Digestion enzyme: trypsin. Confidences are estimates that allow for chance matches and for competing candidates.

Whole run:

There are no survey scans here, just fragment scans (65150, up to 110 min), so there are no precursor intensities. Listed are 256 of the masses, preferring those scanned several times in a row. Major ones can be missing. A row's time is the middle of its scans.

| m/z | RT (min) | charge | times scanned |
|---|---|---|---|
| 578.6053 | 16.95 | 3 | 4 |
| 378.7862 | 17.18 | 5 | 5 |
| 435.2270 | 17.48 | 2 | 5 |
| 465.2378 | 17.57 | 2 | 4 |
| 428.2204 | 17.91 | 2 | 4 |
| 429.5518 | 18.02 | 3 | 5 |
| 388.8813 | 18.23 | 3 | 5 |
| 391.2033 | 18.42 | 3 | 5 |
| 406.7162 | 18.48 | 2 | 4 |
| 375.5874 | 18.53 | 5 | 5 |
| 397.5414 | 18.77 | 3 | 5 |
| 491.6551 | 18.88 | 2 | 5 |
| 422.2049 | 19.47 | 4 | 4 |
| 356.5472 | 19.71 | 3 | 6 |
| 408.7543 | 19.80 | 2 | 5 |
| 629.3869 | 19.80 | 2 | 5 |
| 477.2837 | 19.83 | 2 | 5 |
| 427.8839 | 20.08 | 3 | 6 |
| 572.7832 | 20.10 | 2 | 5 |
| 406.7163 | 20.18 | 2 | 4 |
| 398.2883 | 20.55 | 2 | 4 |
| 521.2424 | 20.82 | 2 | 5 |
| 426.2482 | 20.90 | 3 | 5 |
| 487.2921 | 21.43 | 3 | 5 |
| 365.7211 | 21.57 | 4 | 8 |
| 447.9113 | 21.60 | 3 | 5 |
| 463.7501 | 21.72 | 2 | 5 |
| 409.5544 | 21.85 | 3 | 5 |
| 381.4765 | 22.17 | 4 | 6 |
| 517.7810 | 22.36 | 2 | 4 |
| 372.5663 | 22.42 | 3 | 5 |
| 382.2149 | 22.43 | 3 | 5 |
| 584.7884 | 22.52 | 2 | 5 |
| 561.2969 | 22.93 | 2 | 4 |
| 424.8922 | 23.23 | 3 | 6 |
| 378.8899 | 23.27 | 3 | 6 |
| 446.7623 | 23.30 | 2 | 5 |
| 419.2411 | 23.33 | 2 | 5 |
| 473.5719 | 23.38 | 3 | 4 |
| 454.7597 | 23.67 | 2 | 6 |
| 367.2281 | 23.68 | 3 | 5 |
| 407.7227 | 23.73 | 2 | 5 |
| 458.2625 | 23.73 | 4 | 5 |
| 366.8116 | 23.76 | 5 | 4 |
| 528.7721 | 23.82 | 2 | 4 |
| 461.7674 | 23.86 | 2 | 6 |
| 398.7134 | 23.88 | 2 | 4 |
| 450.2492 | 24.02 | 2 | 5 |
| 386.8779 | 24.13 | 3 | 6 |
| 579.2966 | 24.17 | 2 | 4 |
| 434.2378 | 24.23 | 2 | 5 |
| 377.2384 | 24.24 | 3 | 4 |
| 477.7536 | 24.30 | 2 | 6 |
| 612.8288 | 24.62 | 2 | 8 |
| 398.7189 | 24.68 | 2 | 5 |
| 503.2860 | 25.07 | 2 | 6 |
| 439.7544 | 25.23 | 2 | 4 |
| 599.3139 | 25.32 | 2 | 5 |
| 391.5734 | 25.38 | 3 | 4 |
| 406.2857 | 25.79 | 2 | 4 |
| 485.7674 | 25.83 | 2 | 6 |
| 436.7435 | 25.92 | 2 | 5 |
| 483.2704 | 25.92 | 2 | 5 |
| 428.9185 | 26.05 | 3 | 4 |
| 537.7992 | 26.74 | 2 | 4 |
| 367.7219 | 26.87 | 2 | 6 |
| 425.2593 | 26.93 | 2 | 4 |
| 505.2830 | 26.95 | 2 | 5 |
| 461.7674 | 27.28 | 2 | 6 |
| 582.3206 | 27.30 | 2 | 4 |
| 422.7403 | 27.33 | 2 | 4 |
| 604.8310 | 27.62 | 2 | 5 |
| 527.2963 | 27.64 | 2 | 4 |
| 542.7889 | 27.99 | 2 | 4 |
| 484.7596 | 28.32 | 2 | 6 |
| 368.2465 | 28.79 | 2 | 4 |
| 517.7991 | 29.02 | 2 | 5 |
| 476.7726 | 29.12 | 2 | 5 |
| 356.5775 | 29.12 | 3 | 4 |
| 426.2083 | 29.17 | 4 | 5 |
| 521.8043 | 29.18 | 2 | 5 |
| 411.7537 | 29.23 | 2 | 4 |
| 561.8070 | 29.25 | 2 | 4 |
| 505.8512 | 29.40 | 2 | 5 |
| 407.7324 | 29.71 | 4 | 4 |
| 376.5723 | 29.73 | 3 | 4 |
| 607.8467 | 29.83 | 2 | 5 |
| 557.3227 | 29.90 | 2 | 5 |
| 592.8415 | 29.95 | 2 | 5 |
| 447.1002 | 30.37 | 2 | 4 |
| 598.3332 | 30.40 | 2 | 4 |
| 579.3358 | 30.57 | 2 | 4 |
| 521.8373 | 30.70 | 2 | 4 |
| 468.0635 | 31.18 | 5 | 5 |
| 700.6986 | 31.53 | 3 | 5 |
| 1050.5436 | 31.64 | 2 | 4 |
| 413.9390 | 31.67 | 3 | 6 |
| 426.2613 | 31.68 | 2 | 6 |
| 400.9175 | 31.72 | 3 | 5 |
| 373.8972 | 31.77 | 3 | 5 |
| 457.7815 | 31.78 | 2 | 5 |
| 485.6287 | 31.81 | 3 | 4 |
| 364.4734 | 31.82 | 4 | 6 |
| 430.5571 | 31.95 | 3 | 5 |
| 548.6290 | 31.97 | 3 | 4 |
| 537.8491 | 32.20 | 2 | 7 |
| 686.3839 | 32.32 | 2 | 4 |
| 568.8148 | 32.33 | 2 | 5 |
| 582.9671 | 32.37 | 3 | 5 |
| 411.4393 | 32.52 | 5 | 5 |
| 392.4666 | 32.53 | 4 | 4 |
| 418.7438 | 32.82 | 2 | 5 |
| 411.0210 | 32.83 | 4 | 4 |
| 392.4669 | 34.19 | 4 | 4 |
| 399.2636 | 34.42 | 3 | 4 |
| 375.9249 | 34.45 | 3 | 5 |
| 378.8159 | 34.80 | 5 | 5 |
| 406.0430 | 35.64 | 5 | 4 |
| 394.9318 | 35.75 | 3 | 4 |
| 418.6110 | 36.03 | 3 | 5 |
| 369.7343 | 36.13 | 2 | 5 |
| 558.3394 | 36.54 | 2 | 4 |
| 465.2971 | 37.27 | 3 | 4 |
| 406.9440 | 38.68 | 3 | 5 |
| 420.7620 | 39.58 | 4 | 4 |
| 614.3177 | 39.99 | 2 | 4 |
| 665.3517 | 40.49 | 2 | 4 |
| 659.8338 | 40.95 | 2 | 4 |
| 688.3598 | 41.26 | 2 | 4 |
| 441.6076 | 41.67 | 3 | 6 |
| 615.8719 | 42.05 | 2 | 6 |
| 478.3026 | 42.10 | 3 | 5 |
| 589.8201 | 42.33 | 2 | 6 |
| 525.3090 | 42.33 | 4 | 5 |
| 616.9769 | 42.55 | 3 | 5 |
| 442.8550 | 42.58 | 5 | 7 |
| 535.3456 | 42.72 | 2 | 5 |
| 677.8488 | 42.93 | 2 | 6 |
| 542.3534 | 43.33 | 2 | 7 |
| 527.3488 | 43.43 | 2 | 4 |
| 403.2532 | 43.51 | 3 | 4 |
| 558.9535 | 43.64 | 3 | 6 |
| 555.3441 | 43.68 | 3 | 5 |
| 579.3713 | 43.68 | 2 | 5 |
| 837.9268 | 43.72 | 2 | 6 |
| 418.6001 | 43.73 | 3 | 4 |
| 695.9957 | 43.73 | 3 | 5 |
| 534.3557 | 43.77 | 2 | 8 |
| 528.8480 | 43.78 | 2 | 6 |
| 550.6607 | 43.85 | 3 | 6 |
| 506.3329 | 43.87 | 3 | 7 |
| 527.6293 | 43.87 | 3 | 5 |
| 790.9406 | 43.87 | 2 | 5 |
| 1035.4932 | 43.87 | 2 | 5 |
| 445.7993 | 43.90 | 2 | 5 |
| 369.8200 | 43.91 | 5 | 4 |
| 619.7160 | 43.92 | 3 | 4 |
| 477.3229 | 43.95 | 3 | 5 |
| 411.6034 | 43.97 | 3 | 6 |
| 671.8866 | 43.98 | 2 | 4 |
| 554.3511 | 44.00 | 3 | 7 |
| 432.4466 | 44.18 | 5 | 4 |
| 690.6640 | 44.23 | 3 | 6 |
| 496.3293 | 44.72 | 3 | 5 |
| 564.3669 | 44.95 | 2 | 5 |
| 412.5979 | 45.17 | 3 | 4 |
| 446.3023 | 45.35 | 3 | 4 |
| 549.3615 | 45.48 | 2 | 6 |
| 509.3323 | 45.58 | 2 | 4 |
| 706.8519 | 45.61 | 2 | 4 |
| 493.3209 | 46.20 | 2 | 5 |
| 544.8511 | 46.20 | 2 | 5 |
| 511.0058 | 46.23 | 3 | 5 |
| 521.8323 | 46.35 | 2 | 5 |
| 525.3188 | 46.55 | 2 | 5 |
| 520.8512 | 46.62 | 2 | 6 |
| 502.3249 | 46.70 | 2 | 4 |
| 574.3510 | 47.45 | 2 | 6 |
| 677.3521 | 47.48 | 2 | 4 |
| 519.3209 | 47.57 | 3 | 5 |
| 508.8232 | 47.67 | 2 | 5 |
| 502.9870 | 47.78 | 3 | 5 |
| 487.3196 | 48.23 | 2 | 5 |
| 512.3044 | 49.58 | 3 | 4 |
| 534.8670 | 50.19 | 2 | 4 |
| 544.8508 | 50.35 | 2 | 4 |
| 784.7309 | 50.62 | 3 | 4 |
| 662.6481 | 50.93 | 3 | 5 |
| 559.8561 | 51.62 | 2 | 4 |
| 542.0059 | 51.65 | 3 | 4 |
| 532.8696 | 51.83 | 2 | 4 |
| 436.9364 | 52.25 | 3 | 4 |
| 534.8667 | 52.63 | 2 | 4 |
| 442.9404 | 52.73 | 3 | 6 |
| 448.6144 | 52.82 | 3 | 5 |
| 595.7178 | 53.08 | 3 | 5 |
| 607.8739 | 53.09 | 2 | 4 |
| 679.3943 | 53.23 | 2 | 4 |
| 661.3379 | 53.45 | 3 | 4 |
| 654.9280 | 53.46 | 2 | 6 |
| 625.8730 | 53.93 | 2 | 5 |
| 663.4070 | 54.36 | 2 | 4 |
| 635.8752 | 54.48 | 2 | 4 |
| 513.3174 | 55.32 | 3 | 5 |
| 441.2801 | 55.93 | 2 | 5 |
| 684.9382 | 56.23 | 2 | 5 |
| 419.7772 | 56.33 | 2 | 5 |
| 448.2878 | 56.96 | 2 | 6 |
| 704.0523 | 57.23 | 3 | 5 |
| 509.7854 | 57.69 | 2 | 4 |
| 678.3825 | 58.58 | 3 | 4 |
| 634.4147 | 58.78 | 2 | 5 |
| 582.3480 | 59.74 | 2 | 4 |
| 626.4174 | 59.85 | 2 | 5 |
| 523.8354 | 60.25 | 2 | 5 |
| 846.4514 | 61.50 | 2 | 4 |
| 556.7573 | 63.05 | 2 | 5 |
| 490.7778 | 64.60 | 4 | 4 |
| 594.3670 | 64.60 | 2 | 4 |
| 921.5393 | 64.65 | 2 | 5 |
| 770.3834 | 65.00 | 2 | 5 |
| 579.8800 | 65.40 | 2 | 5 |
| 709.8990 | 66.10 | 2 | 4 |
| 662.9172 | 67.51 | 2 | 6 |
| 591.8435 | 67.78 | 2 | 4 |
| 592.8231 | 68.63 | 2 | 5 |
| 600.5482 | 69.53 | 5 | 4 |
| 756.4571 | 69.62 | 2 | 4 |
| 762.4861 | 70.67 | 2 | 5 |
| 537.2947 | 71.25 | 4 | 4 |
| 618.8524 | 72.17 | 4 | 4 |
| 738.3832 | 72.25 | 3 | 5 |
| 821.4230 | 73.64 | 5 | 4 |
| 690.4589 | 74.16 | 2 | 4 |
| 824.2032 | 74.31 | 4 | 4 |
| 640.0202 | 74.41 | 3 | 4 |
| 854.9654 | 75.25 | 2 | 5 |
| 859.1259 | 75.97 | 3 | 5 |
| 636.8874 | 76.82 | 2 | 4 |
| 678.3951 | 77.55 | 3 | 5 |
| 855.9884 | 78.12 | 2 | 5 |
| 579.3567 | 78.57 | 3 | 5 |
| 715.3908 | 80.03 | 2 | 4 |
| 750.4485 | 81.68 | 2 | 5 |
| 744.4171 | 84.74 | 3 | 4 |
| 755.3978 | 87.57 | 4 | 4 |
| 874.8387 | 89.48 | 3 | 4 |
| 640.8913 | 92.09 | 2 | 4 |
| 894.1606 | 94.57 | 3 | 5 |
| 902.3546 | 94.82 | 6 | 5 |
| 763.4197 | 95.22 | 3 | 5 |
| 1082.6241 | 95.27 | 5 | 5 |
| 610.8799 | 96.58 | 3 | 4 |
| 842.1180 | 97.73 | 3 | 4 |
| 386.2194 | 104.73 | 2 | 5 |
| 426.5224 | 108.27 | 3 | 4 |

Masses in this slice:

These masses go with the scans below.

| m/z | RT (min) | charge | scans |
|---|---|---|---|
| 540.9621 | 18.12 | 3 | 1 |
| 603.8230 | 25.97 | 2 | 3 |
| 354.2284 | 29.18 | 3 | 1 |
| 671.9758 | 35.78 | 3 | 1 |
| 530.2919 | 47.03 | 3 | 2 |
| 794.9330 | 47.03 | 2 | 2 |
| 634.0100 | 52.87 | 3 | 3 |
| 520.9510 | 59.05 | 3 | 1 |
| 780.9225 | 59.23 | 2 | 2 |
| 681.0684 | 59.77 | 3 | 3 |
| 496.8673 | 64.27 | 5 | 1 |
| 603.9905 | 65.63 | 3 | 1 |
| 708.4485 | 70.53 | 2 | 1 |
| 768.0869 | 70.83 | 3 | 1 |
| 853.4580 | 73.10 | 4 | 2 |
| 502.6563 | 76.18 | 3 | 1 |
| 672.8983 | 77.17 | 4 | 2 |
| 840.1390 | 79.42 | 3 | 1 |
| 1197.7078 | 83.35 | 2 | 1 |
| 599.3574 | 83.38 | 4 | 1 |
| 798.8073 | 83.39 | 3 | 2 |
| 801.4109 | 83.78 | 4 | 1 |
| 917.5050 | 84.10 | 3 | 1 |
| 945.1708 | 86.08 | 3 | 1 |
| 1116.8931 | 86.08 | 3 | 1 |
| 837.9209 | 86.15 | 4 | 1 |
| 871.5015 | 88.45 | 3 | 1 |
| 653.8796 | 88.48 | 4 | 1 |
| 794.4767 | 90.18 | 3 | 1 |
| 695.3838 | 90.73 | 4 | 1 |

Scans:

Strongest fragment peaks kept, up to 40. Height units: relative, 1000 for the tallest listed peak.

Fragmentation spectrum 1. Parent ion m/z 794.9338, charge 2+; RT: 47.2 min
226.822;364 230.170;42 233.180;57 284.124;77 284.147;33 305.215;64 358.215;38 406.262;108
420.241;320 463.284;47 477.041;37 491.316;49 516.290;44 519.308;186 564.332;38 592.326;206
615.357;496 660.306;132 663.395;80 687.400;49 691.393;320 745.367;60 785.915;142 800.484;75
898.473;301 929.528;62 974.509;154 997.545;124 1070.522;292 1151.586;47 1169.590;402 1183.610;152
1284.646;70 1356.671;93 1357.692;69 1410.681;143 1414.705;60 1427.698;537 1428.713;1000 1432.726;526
Matched peaks: 284.124 [int. PAD], 305.215 [cleaved tag], 406.262 [b1], 463.284 [b2], 516.290 [y5], 564.332 [a3], 592.326 [b3], 615.357 [y6], 691.393 [b4], 898.473 [y9], 974.509 [b7], 997.545 [y10], 1183.610 [y12]
Proposed sequence: [+304.2071]-TGEVPADVAAQAR (0.99)
Probable second peptide in the scan: [+304.2071]-DVPAIEQNAGDR (2+, m/z 794.92): 519.308 [b2], 660.306 [y6], 687.400 [b4], 800.484 [b5], 929.528 [b6], 1070.522 [y10], 1169.590 [y11], 1414.705 [b11]

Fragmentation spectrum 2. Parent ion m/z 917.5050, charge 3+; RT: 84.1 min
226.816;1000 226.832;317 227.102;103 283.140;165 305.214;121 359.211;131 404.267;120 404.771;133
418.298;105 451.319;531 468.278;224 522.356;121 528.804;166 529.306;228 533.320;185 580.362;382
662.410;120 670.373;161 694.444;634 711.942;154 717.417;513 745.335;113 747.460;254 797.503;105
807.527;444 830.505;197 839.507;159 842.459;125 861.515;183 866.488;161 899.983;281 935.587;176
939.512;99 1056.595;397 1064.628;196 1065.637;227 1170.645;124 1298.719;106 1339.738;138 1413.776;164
Matched peaks: 227.102 [int. PE], 283.140 [int. NPA], 305.214 [cleaved tag], 359.211 [y3++], 451.319 [y1], 468.278 [b1], 528.804 [y6++], 580.362 [y2], 694.444 [b3], 717.417 [y3], 807.527 [b4], 830.505 [y4], 935.587 [b5], 1056.595 [y6], 1064.628 [b6], 1065.637 [b6 isotope], 1170.645 [y7], 1298.719 [b8]
Proposed sequence: [+304.2071]-YLLLQQ[+0.9840]FSNPANPEIHEK[+304.2071] (0.95)

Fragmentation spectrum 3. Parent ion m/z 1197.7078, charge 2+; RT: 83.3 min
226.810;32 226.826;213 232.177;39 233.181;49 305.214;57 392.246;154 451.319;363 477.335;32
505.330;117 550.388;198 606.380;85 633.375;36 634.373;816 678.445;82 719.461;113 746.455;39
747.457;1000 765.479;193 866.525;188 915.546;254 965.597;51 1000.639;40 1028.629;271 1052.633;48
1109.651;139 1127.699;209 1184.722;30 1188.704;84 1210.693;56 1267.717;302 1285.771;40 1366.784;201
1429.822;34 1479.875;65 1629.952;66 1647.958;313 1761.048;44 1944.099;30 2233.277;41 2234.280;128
Matched peaks: 305.214 [cleaved tag], 392.246 [b1], 451.319 [y1], 477.335 [a2], 505.330 [b2], 550.388 [y2], 606.380 [a3], 634.373 [b3], 678.445 [y3], 719.461 [a4], 747.457 [b4], 765.479 [y4], 866.525 [y5], 915.546 [b6], 965.597 [y6], 1000.639 [a7], 1028.629 [b7], 1052.633 [y7], 1109.651 [y8], 1127.699 [b8], 1184.722 [b9], 1188.704 [precursor-H2O++], 1210.693 [y9], 1267.717 [y10], 1285.771 [b10], 1366.784 [y11], 1429.822 [b12], 1479.875 [y12], 1647.958 [y14], 1761.048 [y15], 1944.099 [b17]
Proposed sequence: [+304.2071]-SLELPAIVGTGSVTSQVK[+304.2071] (0.99)

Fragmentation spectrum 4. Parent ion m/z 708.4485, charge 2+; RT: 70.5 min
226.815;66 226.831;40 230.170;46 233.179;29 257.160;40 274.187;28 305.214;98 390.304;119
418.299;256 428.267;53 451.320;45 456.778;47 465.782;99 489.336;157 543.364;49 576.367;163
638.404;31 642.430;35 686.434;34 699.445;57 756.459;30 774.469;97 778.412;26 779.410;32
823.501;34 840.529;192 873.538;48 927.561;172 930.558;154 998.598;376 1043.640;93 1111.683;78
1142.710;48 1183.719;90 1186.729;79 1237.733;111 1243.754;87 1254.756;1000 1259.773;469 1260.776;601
Matched peaks: 257.160 [y2-NH3], 274.187 [y2], 305.214 [cleaved tag], 390.304 [a1], 418.299 [b1], 489.336 [b2], 543.364 [y5], 576.367 [b3], 642.430 [y6], 699.445 [precursor-H2O++], 756.459 [b5-H2O], 774.469 [b5], 823.501 [y8-NH3], 840.529 [y8], 873.538 [b6], 927.561 [y9], 930.558 [b7], 998.598 [y10], 1043.640 [b8], 1142.710 [b9]
Proposed sequence: [+304.2071]-LASPTVGLVVR (0.99)

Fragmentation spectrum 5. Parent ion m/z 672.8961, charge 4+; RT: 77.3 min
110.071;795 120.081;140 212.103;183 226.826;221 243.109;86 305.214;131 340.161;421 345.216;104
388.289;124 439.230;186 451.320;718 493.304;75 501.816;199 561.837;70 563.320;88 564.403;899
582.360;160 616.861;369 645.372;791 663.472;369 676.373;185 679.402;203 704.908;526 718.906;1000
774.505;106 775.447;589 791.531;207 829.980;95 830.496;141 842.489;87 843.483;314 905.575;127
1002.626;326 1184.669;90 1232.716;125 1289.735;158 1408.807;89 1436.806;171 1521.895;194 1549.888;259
Matched peaks: 110.071 [immonium H], 120.081 [immonium F], 212.103 [int. PN], 243.109 [int. NQ], 305.214 [cleaved tag], 340.161 [int. PNQ], 345.216 [b3++], 439.230 [int. PNQV], 451.320 [y1], 493.304 [y6-NH3++], 501.816 [y6++], 561.837 [y7-NH3++], 564.403 [y2], 616.861 [b8++], 645.372 [b9++], 663.472 [y3], 718.906 [b10++], 774.505 [y4-NH3], 775.447 [b11++], 791.531 [y4], 905.575 [y5], 1002.626 [y6], 1232.716 [b8], 1289.735 [b9], 1408.807 [a10], 1436.806 [b10], 1521.895 [a11], 1549.888 [b11]
Proposed sequence: [+304.2071]-RVELITTDGFLHPNQVLK[+304.2071] (0.99)

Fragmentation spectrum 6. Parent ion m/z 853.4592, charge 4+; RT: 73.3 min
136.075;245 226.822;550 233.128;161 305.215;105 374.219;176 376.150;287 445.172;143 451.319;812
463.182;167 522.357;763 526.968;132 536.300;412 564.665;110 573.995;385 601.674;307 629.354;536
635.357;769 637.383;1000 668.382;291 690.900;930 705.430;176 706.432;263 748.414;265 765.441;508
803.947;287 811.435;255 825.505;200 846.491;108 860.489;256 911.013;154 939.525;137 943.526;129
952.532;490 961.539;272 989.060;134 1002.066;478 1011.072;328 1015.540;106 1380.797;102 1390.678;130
Matched peaks: 136.075 [immonium Y], 305.215 [cleaved tag], 376.150 [int. PYD], 451.319 [y1], 463.182 [int. PYDS], 522.357 [y2], 536.300 [b8+++], 573.995 [b9+++], 637.383 [y3], 690.900 [b6++], 748.414 [y4-NH3], 765.441 [y4], 803.947 [b8++], 811.435 [b4], 860.489 [b9++], 911.013 [b10++], 952.532 [b11-H2O++], 961.539 [b11++], 1002.066 [b12-H2O++], 1011.072 [b12++], 1015.540 [y6], 1380.797 [b6], 1390.678 [y9]
Proposed sequence: [+304.2071]-FIMDK[+304.2071]HPEITTVPYDSYQN[+0.9840]AK[+304.2071] (0.99)

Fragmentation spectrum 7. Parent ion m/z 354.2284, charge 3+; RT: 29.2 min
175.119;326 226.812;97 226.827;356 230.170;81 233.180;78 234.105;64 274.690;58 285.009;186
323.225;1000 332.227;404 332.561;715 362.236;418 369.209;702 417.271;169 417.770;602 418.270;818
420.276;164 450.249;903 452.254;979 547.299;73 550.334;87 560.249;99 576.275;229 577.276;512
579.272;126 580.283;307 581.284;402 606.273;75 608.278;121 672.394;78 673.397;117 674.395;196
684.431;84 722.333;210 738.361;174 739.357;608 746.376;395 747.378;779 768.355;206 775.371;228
Matched peaks: none made
Proposed sequence: unassigned

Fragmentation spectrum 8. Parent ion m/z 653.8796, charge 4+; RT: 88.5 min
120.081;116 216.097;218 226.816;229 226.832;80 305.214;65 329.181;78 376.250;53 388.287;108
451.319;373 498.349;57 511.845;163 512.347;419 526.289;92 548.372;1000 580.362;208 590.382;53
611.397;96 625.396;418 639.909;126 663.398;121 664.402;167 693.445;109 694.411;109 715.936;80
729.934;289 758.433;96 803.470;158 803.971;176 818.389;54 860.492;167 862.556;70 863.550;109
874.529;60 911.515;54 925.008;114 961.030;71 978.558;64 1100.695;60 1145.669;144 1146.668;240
Matched peaks: 120.081 [immonium F], 305.214 [cleaved tag], 451.319 [y1], 580.362 [y2], 693.445 [y3], 694.411 [b9++], 729.934 [b10++], 803.470 [b11++], 803.971 [b11++ isotope], 860.492 [b12++], 925.008 [b13++]
Proposed sequence: [+304.2071]-VLFEDRLPLAFNEALEK[+304.2071] (0.99)

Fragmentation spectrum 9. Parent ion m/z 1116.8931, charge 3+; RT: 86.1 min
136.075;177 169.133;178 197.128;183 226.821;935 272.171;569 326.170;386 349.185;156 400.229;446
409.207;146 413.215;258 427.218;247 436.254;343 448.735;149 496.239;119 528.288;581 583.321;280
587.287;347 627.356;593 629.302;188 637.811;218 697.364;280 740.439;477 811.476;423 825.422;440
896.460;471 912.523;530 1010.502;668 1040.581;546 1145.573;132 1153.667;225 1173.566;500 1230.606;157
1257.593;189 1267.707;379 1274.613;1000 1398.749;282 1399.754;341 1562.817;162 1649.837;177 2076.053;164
Matched peaks: 136.075 [immonium Y], 169.133 [int. PV-CO], 197.128 [int. PV], 272.171 [y2], 326.170 [int. PVE], 400.229 [y3], 427.218 [int. TPVE], 436.254 [b1], 528.288 [y4], 583.321 [b2], 627.356 [y5], 697.364 [b3], 740.439 [y6], 811.476 [y7], 825.422 [b4], 896.460 [b5], 912.523 [y8], 1010.502 [b6], 1040.581 [y9], 1145.573 [a7], 1153.667 [y10], 1173.566 [b7], 1257.593 [b8-NH3], 1267.707 [y11], 1274.613 [b8], 1398.749 [y12], 1399.754 [y12 isotope]
Proposed sequence: [+304.2071]-MFNQANYTPVETSYMNLQTALVQQPR (0.99)

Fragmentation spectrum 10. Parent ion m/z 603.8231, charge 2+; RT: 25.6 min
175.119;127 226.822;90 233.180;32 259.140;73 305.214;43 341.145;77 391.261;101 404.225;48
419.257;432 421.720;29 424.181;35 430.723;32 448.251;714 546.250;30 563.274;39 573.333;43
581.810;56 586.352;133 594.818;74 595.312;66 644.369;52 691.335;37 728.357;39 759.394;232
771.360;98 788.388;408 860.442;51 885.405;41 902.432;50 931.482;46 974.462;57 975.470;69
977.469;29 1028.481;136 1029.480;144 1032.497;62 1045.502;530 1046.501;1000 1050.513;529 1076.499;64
Matched peaks: 175.119 [y1], 259.140 [y2-NH3], 305.214 [cleaved tag], 341.145 [int. PGAD], 391.261 [a1], 419.257 [b1], 448.251 [y4], 546.250 [y5-NH3], 563.274 [y5], 573.333 [b3], 594.818 [precursor-H2O++], 595.312 [precursor-NH3++], 644.369 [b4], 691.335 [y7], 759.394 [b5], 771.360 [y8-NH3], 788.388 [y8], 860.442 [b6], 931.482 [b7]
Proposed sequence: [+304.2071]-NPGADTATR (0.99)

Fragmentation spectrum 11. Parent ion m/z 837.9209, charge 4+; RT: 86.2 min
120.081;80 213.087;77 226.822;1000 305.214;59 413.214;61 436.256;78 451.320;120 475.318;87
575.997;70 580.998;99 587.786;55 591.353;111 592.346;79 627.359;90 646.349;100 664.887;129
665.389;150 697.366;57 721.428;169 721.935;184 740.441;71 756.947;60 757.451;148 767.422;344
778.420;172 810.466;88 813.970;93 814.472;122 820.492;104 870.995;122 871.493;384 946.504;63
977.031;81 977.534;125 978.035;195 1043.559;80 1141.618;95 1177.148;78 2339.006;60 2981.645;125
The same neutral mass as scan 9, at another charge and at about the same time. Recurring here: scan 9's b1, b3, y5 and y6.
Matched peaks: 120.081 [immonium F], 305.214 [cleaved tag], 436.256 [b1], 627.359 [y5], 697.366 [b3], 740.441 [y6]
Proposed sequence: [+304.2071]-MFNQANYTPVETSYMNLQTALVQQPR (0.60)

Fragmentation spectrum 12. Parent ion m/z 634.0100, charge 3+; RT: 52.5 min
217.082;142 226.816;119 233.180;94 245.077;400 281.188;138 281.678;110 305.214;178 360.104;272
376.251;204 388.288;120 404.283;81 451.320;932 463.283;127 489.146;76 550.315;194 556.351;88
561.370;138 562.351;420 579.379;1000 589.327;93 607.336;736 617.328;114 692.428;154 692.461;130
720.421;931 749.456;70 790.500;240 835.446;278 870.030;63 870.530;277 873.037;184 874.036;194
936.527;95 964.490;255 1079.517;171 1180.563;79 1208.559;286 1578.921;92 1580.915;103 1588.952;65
Matched peaks: 217.082 [int. N[+0.9840]E-CO], 245.077 [int. N[+0.9840]E], 281.678 [y2-NH3++], 305.214 [cleaved tag], 360.104 [int. N[+0.9840]ED], 376.251 [b1], 451.320 [y1], 463.283 [b2], 489.146 [int. N[+0.9840]EDE], 550.315 [b3], 561.370 [y2-H2O], 562.351 [y2-NH3], 579.379 [y2], 589.327 [b4-H2O], 607.336 [b4], 692.428 [a5], 692.461 [y3], 720.421 [b5], 835.446 [b6], 936.527 [y5], 964.490 [b7], 1079.517 [b8], 1180.563 [a9], 1208.559 [b9]
Proposed sequence: [+304.2071]-ASSGLN[+0.9840]EDEIQK[+304.2071] (0.99)

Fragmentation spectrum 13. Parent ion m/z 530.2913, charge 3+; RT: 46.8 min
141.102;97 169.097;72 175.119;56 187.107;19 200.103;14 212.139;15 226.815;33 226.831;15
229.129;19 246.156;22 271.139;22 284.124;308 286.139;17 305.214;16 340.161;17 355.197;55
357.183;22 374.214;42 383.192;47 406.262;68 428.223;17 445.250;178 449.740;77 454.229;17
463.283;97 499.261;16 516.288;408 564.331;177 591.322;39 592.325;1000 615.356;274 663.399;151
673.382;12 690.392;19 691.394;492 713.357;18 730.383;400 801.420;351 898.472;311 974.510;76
The same neutral mass as scan 1, in a different charge state and at about the same time. Shared peaks include that scan's b1, b2, b3, b4, b7, y5, y6 and y9.
Matched peaks: 141.102 [int. PA-CO], 169.097 [int. PA], 175.119 [y1], 200.103 [int. AQ], 229.129 [y2-NH3], 246.156 [y2], 271.139 [int. AAQ], 284.124 [int. PAD], 286.139 [int. GEV], 305.214 [cleaved tag], 357.183 [y3-NH3], 374.214 [y3], 383.192 [int. GEVP], 406.262 [b1], 428.223 [y4-NH3], 445.250 [y4], 449.740 [y9++], 454.229 [int. PADVA], 463.283 [b2], 499.261 [y5-NH3], 516.288 [y5], 564.331 [a3], 592.325 [b3], 615.356 [y6], 663.399 [a4], 673.382 [b4-H2O], 691.394 [b4], 713.357 [y7-NH3], 730.383 [y7], 801.420 [y8], 898.472 [y9], 974.510 [b7]
Proposed sequence: [+304.2071]-TGEVPADVAAQAR (0.99)

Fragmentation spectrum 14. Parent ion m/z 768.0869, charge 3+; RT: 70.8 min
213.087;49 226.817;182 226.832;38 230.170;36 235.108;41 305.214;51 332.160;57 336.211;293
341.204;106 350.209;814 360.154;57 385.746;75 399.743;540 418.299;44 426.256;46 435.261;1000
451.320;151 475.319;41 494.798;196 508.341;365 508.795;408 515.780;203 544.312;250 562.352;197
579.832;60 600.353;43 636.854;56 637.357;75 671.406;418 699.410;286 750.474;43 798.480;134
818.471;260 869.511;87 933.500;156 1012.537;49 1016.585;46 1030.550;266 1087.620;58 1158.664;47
Matched peaks: 213.087 [int. PN[+0.9840]], 305.214 [cleaved tag], 341.204 [b4-H2O++], 350.209 [b4++], 360.154 [int. PN[+0.9840]F], 399.743 [b5++], 418.299 [b1], 426.256 [b6-H2O++], 435.261 [b6++], 451.320 [y1], 475.319 [b2], 508.341 [y2], 508.795 [b7++], 515.780 [y6++], 544.312 [b8++], 562.352 [b3], 579.832 [b9++], 636.854 [b10++], 637.357 [b10++ isotope], 671.406 [y3], 699.410 [b4], 798.480 [b5], 818.471 [y4], 869.511 [b6], 933.500 [y5], 1016.585 [b7], 1030.550 [y6], 1087.620 [b8], 1158.664 [b9]
Proposed sequence: [+304.2071]-LGSHVAFAANPN[+0.9840]FYGK[+304.2071] (0.99)

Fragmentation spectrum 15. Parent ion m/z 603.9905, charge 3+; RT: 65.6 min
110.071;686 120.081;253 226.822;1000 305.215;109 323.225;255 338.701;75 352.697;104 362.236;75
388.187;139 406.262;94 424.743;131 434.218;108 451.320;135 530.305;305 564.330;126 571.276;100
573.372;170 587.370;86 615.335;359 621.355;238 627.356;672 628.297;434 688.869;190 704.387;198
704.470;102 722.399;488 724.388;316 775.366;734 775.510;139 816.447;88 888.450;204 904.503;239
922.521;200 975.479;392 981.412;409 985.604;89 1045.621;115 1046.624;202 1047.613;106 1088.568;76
Matched peaks: 110.071 [immonium H], 120.081 [immonium F], 305.215 [cleaved tag], 388.187 [y6++], 406.262 [b1], 434.218 [y3], 564.330 [b3], 571.276 [y4], 621.355 [b4], 628.297 [y5], 704.387 [b5-H2O], 722.399 [b5], 775.366 [y6], 888.450 [y7], 904.503 [b7-H2O], 922.521 [b7], 975.479 [y8], 1088.568 [y9]
Proposed sequence: [+304.2071]-TGTGTLSIFGHQMR (0.99)

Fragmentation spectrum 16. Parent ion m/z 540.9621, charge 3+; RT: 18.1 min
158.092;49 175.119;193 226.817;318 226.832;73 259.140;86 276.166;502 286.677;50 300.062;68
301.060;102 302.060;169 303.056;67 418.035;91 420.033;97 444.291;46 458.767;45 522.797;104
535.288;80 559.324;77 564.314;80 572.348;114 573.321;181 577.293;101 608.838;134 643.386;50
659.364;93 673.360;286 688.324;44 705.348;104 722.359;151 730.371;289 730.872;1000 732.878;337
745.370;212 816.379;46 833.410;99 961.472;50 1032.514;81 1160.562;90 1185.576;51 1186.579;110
Matched peaks: 158.092 [y1-NH3], 175.119 [y1], 259.140 [y2-NH3], 276.166 [y2], 286.677 [b2-NH3++], 458.767 [b5++], 522.797 [b6++], 535.288 [precursor-NH3+++], 564.314 [b7-H2O++], 572.348 [b2-NH3], 573.321 [b7++], 577.293 [y5], 608.838 [b8++], 643.386 [b3-NH3], 673.360 [b9++], 688.324 [y6-NH3], 705.348 [y6], 816.379 [y7-NH3], 833.410 [y7], 961.472 [y8], 1032.514 [y9], 1160.562 [y10]
Proposed sequence: [+304.2071]-RQAQQQTAETR (0.99)

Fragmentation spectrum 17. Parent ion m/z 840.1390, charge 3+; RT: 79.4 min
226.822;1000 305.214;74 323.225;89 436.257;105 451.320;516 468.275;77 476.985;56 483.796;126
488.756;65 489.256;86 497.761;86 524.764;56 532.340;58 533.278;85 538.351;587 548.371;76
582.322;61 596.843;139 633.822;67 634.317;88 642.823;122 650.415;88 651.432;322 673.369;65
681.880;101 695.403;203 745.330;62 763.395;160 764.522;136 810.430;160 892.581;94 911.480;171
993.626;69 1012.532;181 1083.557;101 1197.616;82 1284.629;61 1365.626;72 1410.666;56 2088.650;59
Matched peaks: 305.214 [cleaved tag], 451.320 [y1], 468.275 [b1], 538.351 [y2], 582.322 [b2], 651.432 [y3], 695.403 [b3], 764.522 [y4], 810.430 [b4], 892.581 [y6], 911.480 [b5], 993.626 [y7], 1012.532 [b6], 1083.557 [b7], 1197.616 [b8], 1284.629 [b9]
Proposed sequence: [+304.2071]-YNLN[+0.9840]TTANSQLTGALLSK[+304.2071] (0.99)

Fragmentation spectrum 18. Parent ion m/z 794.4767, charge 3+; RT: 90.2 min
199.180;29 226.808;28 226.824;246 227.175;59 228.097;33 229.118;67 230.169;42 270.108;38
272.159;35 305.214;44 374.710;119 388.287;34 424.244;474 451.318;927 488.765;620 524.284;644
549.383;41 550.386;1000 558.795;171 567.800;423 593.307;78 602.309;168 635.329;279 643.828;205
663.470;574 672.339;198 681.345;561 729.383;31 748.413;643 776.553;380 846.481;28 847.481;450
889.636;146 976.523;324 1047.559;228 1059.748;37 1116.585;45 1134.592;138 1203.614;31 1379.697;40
Matched peaks: 199.180 [int. LL-CO], 227.175 [int. LL], 229.118 [int. VE], 272.159 [int. TGL], 305.214 [cleaved tag], 451.318 [y1], 550.386 [y2], 635.329 [b3], 663.470 [y3], 748.413 [b4], 776.553 [y4], 847.481 [b5], 889.636 [y5], 976.523 [b6], 1047.559 [b7], 1059.748 [y7], 1116.585 [b8-H2O], 1134.592 [b8], 1203.614 [b9-H2O], 1379.697 [b11]
Proposed sequence: [+304.2071]-NSEIVEASSTGLLLLVK[+304.2071] (0.99)

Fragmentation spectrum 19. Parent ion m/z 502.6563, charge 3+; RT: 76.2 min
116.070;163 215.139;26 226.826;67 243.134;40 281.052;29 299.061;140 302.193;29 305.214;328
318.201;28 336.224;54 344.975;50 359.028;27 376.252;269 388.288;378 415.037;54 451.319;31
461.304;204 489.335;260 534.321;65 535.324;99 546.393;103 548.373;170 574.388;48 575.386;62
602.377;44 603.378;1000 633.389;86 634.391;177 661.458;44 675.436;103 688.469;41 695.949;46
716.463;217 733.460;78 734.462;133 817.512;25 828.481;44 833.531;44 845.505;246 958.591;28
Matched peaks: 116.070 [y1], 215.139 [int. IE-CO], 243.134 [int. IE], 305.214 [cleaved tag], 376.252 [b1], 489.335 [b2], 546.393 [int. LK[+304.2071]], 548.373 [y2], 575.386 [a3], 603.378 [b3], 661.458 [y3], 675.436 [int. ELK[+304.2071]], 688.469 [a4], 695.949 [b7++], 716.463 [b4], 817.512 [a5], 828.481 [b5-NH3], 845.505 [b5], 958.591 [b6]
Proposed sequence: [+304.2071]-ALNIELK[+304.2071]P (0.99)

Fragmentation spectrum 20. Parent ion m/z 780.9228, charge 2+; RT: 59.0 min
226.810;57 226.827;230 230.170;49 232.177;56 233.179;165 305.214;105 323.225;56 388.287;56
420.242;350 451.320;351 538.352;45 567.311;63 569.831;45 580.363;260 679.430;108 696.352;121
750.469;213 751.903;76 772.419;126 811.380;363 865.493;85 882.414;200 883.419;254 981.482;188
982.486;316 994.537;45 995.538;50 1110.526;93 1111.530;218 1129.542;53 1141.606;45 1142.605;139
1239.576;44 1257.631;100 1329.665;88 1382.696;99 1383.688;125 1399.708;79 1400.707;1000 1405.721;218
Matched peaks: 305.214 [cleaved tag], 420.242 [b1], 451.320 [y1], 567.311 [b2], 580.363 [y2], 679.430 [y3], 696.352 [b3], 750.469 [y4], 811.380 [b4], 865.493 [y5], 882.414 [b5], 981.482 [b6], 994.537 [y6], 995.538 [y6 isotope], 1110.526 [b7], 1141.606 [y7]
Proposed sequence: [+304.2071]-DFEDAVEK[+304.2071] (0.99)

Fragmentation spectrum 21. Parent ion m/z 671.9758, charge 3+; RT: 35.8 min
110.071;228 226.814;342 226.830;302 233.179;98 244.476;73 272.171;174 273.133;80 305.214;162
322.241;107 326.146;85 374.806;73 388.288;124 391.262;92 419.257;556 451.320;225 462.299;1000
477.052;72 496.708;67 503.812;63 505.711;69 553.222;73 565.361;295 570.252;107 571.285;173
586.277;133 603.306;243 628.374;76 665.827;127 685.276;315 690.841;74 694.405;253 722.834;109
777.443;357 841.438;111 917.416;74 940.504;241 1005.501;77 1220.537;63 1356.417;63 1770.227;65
Matched peaks: 110.071 [immonium H], 305.214 [cleaved tag], 326.146 [int. TSH], 391.262 [a1], 419.257 [b1], 451.320 [y1], 496.708 [b6-H2O++], 505.711 [b6++], 553.222 [b2-NH3], 565.361 [y2], 570.252 [b2], 571.285 [y6++], 685.276 [b3], 690.841 [y9-CH4SO++], 694.405 [y3], 722.834 [y9++], 777.443 [y4-CH4SO], 841.438 [y4], 940.504 [y5-CH4SO]
Proposed sequence: [+304.2071]-NC[+47.9847]DTSHYM[+15.9949]ENK[+304.2071] (0.90)

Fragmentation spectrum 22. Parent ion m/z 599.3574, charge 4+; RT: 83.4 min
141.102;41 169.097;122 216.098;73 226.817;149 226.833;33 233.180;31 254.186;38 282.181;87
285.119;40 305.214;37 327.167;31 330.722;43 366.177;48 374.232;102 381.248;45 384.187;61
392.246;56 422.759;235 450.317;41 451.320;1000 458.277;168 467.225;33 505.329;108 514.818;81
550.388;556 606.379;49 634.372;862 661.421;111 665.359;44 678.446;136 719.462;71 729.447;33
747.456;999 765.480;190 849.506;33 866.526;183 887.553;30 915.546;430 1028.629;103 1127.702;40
The same neutral mass as scan 3, at another charge and at about the same time. Recurring here: that scan's b6, b7, b8, y1, y2, y3, y4 and y5.
Matched peaks: 141.102 [int. PA-CO], 169.097 [int. PA], 216.098 [int. SQ], 282.181 [int. LPA], 305.214 [cleaved tag], 381.248 [int. PAIV], 392.246 [b1], 451.320 [y1], 505.329 [b2], 550.388 [y2], 606.379 [a3], 634.372 [b3], 661.421 [y3-NH3], 678.446 [y3], 719.462 [a4], 729.447 [b4-H2O], 747.456 [b4], 765.480 [y4], 849.506 [y5-NH3], 866.526 [y5], 887.553 [a6], 915.546 [b6], 1028.629 [b7], 1127.702 [b8]
Proposed sequence: [+304.2071]-SLELPAIVGTGSVTSQVK[+304.2071] (0.99)

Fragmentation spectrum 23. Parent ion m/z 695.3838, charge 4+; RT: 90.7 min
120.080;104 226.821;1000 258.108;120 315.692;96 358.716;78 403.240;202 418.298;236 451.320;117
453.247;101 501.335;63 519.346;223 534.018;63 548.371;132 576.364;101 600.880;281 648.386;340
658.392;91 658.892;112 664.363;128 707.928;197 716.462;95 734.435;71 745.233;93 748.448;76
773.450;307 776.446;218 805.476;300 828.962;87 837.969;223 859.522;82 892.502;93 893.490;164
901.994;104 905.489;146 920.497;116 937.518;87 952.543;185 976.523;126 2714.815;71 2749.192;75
Matched peaks: 258.108 [int. EQ], 418.298 [b1], 501.335 [b2-H2O], 519.346 [b2], 600.880 [y7++], 648.386 [b3], 658.392 [y8++], 658.892 [y8++ isotope], 707.928 [y9++], 748.448 [a4], 773.450 [y10++], 776.446 [b4], 828.962 [y11-H2O++], 837.969 [y11++], 893.490 [y12-NH3++], 901.994 [y12++], 905.489 [b5], 937.518 [y13++], 976.523 [b6]
Proposed sequence: [+304.2071]-ITEQEAQEMVDHLVMK[+304.2071]LR (0.99)

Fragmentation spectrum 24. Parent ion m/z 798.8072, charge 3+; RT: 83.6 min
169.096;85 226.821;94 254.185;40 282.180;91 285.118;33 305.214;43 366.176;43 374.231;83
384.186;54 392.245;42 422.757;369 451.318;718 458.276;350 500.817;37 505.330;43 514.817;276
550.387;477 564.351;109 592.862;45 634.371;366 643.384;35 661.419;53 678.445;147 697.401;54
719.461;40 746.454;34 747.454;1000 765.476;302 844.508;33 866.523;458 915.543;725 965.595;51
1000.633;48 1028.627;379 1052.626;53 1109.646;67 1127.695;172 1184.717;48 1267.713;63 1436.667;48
Same neutral mass as scan 22, in a different charge state and at about the same time. The peaks in common include scan 22's b6, b7, b8, y1, y2, y3, y4 and y5.
Matched peaks: 169.096 [int. PA], 282.180 [int. LPA], 305.214 [cleaved tag], 392.245 [b1], 451.318 [y1], 505.330 [b2], 550.387 [y2], 634.371 [b3], 661.419 [y3-NH3], 678.445 [y3], 719.461 [a4], 747.454 [b4], 765.476 [y4], 844.508 [b5], 866.523 [y5], 915.543 [b6], 965.595 [y6], 1000.633 [a7], 1028.627 [b7], 1052.626 [y7], 1109.646 [y8], 1127.695 [b8], 1184.717 [b9], 1267.713 [y10]
Proposed sequence: [+304.2071]-SLELPAIVGTGSVTSQVK[+304.2071] (0.99)

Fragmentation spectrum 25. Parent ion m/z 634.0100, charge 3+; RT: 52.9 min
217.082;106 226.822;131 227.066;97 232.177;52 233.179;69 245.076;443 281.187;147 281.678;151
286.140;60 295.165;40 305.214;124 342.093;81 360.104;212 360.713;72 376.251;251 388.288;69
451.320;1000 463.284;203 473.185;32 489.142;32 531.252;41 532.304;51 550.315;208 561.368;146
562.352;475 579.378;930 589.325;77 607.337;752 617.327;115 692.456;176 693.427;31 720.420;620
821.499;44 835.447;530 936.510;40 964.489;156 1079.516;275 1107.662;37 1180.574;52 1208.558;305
The same precursor as scan 12 and at about the same time. The peaks in common include scan 12's b5, b6, b7, b8, b9, y1, y2 and y3.
Matched peaks: 217.082 [int. N[+0.9840]E-CO], 227.066 [int. N[+0.9840]E-H2O], 245.076 [int. N[+0.9840]E], 281.678 [y2-NH3++], 286.140 [int. GLN[+0.9840]], 305.214 [cleaved tag], 342.093 [int. N[+0.9840]ED-H2O], 360.104 [int. N[+0.9840]ED], 376.251 [b1], 451.320 [y1], 463.284 [b2], 473.185 [int. LN[+0.9840]ED], 532.304 [b3-H2O], 550.315 [b3], 561.368 [y2-H2O], 562.352 [y2-NH3], 579.378 [y2], 589.325 [b4-H2O], 607.337 [b4], 692.456 [y3], 720.420 [b5], 821.499 [y4], 835.447 [b6], 964.489 [b7], 1079.516 [b8], 1208.558 [b9]
Proposed sequence: [+304.2071]-ASSGLN[+0.9840]EDEIQK[+304.2071] (0.99)

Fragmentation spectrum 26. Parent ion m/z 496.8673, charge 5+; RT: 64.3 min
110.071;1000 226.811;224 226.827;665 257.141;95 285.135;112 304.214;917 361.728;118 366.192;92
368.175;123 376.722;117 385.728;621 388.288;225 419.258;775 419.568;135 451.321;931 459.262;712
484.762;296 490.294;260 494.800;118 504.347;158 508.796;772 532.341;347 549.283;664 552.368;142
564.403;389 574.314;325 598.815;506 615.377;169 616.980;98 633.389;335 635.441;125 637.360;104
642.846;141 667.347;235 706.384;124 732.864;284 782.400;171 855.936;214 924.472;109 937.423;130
Matched peaks: 110.071 [immonium H], 257.141 [int. HF-CO], 285.135 [int. HF], 304.214 [y2++], 361.728 [y3++], 368.175 [int. VMH], 376.722 [b4-H2O++], 385.728 [b4++], 419.258 [b1], 459.262 [b5++], 484.762 [y5++], 504.347 [a2], 508.796 [b6++], 532.341 [b2], 549.283 [y6++], 574.314 [b7++], 598.815 [y7++], 615.377 [b3-H2O], 633.389 [b3], 642.846 [b8++], 667.347 [y8++], 732.864 [y9++], 782.400 [y10++], 855.936 [y11++], 924.472 [y12++]
Proposed sequence: [+304.2071]-NITHFVMHVEMDDK[+304.2071]R (0.99)

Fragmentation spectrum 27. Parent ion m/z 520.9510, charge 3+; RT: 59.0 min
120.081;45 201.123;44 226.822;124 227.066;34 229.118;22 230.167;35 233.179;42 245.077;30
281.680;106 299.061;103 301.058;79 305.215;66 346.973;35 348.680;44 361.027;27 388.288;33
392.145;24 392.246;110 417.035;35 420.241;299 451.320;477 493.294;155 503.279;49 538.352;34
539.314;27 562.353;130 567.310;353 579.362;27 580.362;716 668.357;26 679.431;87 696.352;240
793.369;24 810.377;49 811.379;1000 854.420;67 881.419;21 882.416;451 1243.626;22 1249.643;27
The same neutral mass as scan 20, in a different charge state and at about the same time. The peaks in common include scan 20's b1, b2, b3, b4, b5, y1, y2 and y3.
Matched peaks: 120.081 [immonium F], 201.123 [int. VE-CO], 227.066 [int. ED-H2O], 229.118 [int. VE], 245.077 [int. ED], 281.680 [y2-H2O++], 305.215 [cleaved tag], 392.145 [int. FED], 392.246 [a1], 420.241 [b1], 451.320 [y1], 539.314 [a2], 562.353 [y2-H2O], 567.310 [b2], 580.362 [y2], 668.357 [a3], 679.431 [y3], 696.352 [b3], 793.369 [b4-H2O], 811.379 [b4], 854.420 [a5], 882.416 [b5]
Proposed sequence: [+304.2071]-DFEDAVEK[+304.2071] (0.99)

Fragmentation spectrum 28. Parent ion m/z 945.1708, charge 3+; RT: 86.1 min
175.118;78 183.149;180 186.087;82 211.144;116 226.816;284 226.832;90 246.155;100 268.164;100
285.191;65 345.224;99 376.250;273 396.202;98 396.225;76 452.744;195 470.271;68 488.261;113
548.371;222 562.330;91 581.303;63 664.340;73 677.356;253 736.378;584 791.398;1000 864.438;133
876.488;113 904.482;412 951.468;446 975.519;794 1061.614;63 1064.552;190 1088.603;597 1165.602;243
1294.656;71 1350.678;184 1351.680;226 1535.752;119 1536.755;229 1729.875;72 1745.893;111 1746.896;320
Matched peaks: 175.118 [y1], 183.149 [int. LP-CO], 186.087 [int. GQ], 211.144 [int. LP], 246.155 [y2], 268.164 [int. PIG], 345.224 [y3], 376.250 [b1], 396.225 [int. PIGQ], 562.330 [b2], 581.303 [int. PIGQGQ], 677.356 [b3], 736.378 [y6], 791.398 [b4], 864.438 [y7], 876.488 [a5], 904.482 [b5], 951.468 [y8], 975.519 [b6], 1064.552 [y9], 1088.603 [b7], 1165.602 [y10], 1350.678 [y12], 1351.680 [y12 isotope], 1535.752 [y14], 1745.893 [y16]
Proposed sequence: [+304.2071]-AWDNIALPIGQGQTISQPYMVAR (0.99)

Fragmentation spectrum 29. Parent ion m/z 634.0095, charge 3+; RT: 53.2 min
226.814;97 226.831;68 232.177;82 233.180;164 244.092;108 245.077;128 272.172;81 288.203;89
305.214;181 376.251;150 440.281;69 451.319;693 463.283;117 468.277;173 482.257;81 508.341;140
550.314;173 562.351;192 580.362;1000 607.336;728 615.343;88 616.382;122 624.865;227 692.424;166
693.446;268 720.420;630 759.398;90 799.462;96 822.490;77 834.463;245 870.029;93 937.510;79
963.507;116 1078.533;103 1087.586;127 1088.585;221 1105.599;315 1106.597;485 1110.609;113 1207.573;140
Same precursor as scan 12. A modification may sit on another residue here, which would move the fragments between the two sites. The peaks in common include scan 12's b1, b2, b3, b4, b5 and y1.
Matched peaks: 244.092 [int. NE], 245.077 [int. ED], 305.214 [cleaved tag], 376.251 [b1], 451.319 [y1], 463.283 [b2], 550.314 [b3], 562.351 [y2-H2O], 580.362 [y2], 607.336 [b4], 692.424 [a5], 693.446 [y3], 720.420 [b5], 822.490 [y4], 834.463 [b6], 937.510 [y5], 963.507 [b7], 1078.533 [b8], 1207.573 [b9]
Proposed sequence: [+304.2071]-ASSGLNEDEIQ[+0.9840]K[+304.2071] (0.99)

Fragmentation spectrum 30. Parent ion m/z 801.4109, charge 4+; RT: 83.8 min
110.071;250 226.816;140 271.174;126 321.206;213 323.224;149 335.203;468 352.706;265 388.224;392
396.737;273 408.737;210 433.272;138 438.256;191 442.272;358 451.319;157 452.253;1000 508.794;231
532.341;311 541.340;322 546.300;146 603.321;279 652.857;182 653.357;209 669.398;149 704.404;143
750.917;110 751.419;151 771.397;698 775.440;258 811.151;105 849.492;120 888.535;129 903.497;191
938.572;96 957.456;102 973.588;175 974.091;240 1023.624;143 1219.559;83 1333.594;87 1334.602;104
Matched peaks: 110.071 [immonium H], 335.203 [b3++], 408.737 [b4++], 433.272 [b1], 532.341 [b2], 546.300 [b6++], 603.321 [b7++], 652.857 [b8++], 653.357 [b8++ isotope], 669.398 [b3], 750.917 [b10-H2O++], 751.419 [b10-H2O++ isotope], 771.397 [y6], 957.456 [y8], 1219.559 [y10], 1333.594 [y11], 1334.602 [y11 isotope]
Proposed sequence: [+304.2071]-QVHFFQNVITITHNFDADPEEIQR (0.90)

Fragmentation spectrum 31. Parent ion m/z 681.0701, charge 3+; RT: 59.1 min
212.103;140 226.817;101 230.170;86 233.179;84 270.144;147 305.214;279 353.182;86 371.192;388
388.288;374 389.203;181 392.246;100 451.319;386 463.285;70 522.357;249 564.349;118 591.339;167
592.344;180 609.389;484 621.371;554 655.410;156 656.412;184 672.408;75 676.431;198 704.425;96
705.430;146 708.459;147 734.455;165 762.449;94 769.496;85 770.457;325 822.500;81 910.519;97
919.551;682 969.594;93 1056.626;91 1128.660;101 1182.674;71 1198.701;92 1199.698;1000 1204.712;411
Matched peaks: 270.144 [b3-H2O], 305.214 [cleaved tag], 371.192 [b4-H2O], 389.203 [b4], 451.319 [y1], 522.357 [y2], 609.389 [y3], 621.371 [int. GMK[+304.2071]], 676.431 [y7++], 708.459 [y4], 734.455 [int. IGMK[+304.2071]], 770.457 [y9++], 822.500 [y5], 919.551 [y6]
Proposed sequence: SSLTIGMK[+304.2071]PNVSAK[+304.2071] (0.99)

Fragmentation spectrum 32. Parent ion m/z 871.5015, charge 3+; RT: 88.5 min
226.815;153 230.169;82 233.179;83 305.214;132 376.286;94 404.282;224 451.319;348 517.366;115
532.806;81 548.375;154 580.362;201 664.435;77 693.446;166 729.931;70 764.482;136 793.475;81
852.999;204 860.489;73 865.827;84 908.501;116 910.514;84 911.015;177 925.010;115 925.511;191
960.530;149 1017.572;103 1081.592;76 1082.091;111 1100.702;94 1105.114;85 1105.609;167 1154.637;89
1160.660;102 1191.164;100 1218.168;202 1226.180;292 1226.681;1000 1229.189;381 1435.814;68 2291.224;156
The same neutral mass as scan 8, in a different charge state and at about the same time. The peaks in common include that scan's b10++, b12++, b13++, y1, y2 and y3.
Matched peaks: 305.214 [cleaved tag], 376.286 [a1], 404.282 [b1], 451.319 [y1], 517.366 [b2], 532.806 [b6++], 580.362 [y2], 664.435 [b3], 693.446 [y3], 729.931 [b10++], 764.482 [y4], 793.475 [b4], 852.999 [y12++], 860.489 [b12++], 865.827 [precursor-NH3+++], 908.501 [b5], 910.514 [y13++], 911.015 [y13++ isotope], 925.010 [b13++], 925.511 [b13++ isotope], 960.530 [b14++], 1081.592 [b16++], 1082.091 [b16++ isotope], 1105.114 [y16++], 1105.609 [y16++ isotope], 1154.637 [y7], 1160.660 [b7-NH3], 1435.814 [y10]
Proposed sequence: [+304.2071]-VLFEDRLPLAFNEALEK[+304.2071] (0.99)

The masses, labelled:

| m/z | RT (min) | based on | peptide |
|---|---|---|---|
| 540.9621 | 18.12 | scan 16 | [+304.2071]-RQAQQQTAETR |
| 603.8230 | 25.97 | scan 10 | [+304.2071]-NPGADTATR |
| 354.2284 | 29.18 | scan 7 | no label |
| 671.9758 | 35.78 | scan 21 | [+304.2071]-NC[+47.9847]DTSHYM[+15.9949]ENK[+304.2071] |
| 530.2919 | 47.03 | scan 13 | [+304.2071]-TGEVPADVAAQAR |
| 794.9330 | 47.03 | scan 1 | [+304.2071]-TGEVPADVAAQAR |
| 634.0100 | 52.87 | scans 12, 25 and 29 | [+304.2071]-ASSGLNEDEIQ[+0.9840]K[+304.2071] |
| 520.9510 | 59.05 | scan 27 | [+304.2071]-DFEDAVEK[+304.2071] |
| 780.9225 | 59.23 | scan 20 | [+304.2071]-DFEDAVEK[+304.2071] |
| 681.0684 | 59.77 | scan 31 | SSLTIGMK[+304.2071]PNVSAK[+304.2071] |
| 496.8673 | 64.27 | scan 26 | [+304.2071]-NITHFVMHVEMDDK[+304.2071]R |
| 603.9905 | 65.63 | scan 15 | [+304.2071]-TGTGTLSIFGHQMR |
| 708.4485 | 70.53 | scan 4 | [+304.2071]-LASPTVGLVVR |
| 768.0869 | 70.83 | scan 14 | [+304.2071]-LGSHVAFAANPN[+0.9840]FYGK[+304.2071] |
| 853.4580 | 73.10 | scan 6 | [+304.2071]-FIMDK[+304.2071]HPEITTVPYDSYQN[+0.9840]AK[+304.2071] |
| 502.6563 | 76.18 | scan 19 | [+304.2071]-ALNIELK[+304.2071]P |
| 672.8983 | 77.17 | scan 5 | [+304.2071]-RVELITTDGFLHPNQVLK[+304.2071] |
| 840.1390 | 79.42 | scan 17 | [+304.2071]-YNLN[+0.9840]TTANSQLTGALLSK[+304.2071] |
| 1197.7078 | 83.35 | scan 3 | [+304.2071]-SLELPAIVGTGSVTSQVK[+304.2071] |
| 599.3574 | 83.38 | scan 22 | [+304.2071]-SLELPAIVGTGSVTSQVK[+304.2071] |
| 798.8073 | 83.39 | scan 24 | [+304.2071]-SLELPAIVGTGSVTSQVK[+304.2071] |
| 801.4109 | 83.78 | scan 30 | [+304.2071]-QVHFFQNVITITHNFDADPEEIQR |
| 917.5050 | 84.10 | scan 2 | [+304.2071]-YLLLQQ[+0.9840]FSNPANPEIHEK[+304.2071] |
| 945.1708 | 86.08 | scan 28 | [+304.2071]-AWDNIALPIGQGQTISQPYMVAR |
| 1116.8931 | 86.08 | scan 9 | [+304.2071]-MFNQANYTPVETSYMNLQTALVQQPR |
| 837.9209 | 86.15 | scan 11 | [+304.2071]-MFNQANYTPVETSYMNLQTALVQQPR (uncertain) |
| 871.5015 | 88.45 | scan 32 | [+304.2071]-VLFEDRLPLAFNEALEK[+304.2071] |
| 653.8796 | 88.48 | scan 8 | [+304.2071]-VLFEDRLPLAFNEALEK[+304.2071] |
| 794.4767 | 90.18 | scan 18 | [+304.2071]-NSEIVEASSTGLLLLVK[+304.2071] |
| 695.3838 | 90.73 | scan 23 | [+304.2071]-ITEQEAQEMVDHLVMK[+304.2071]LR |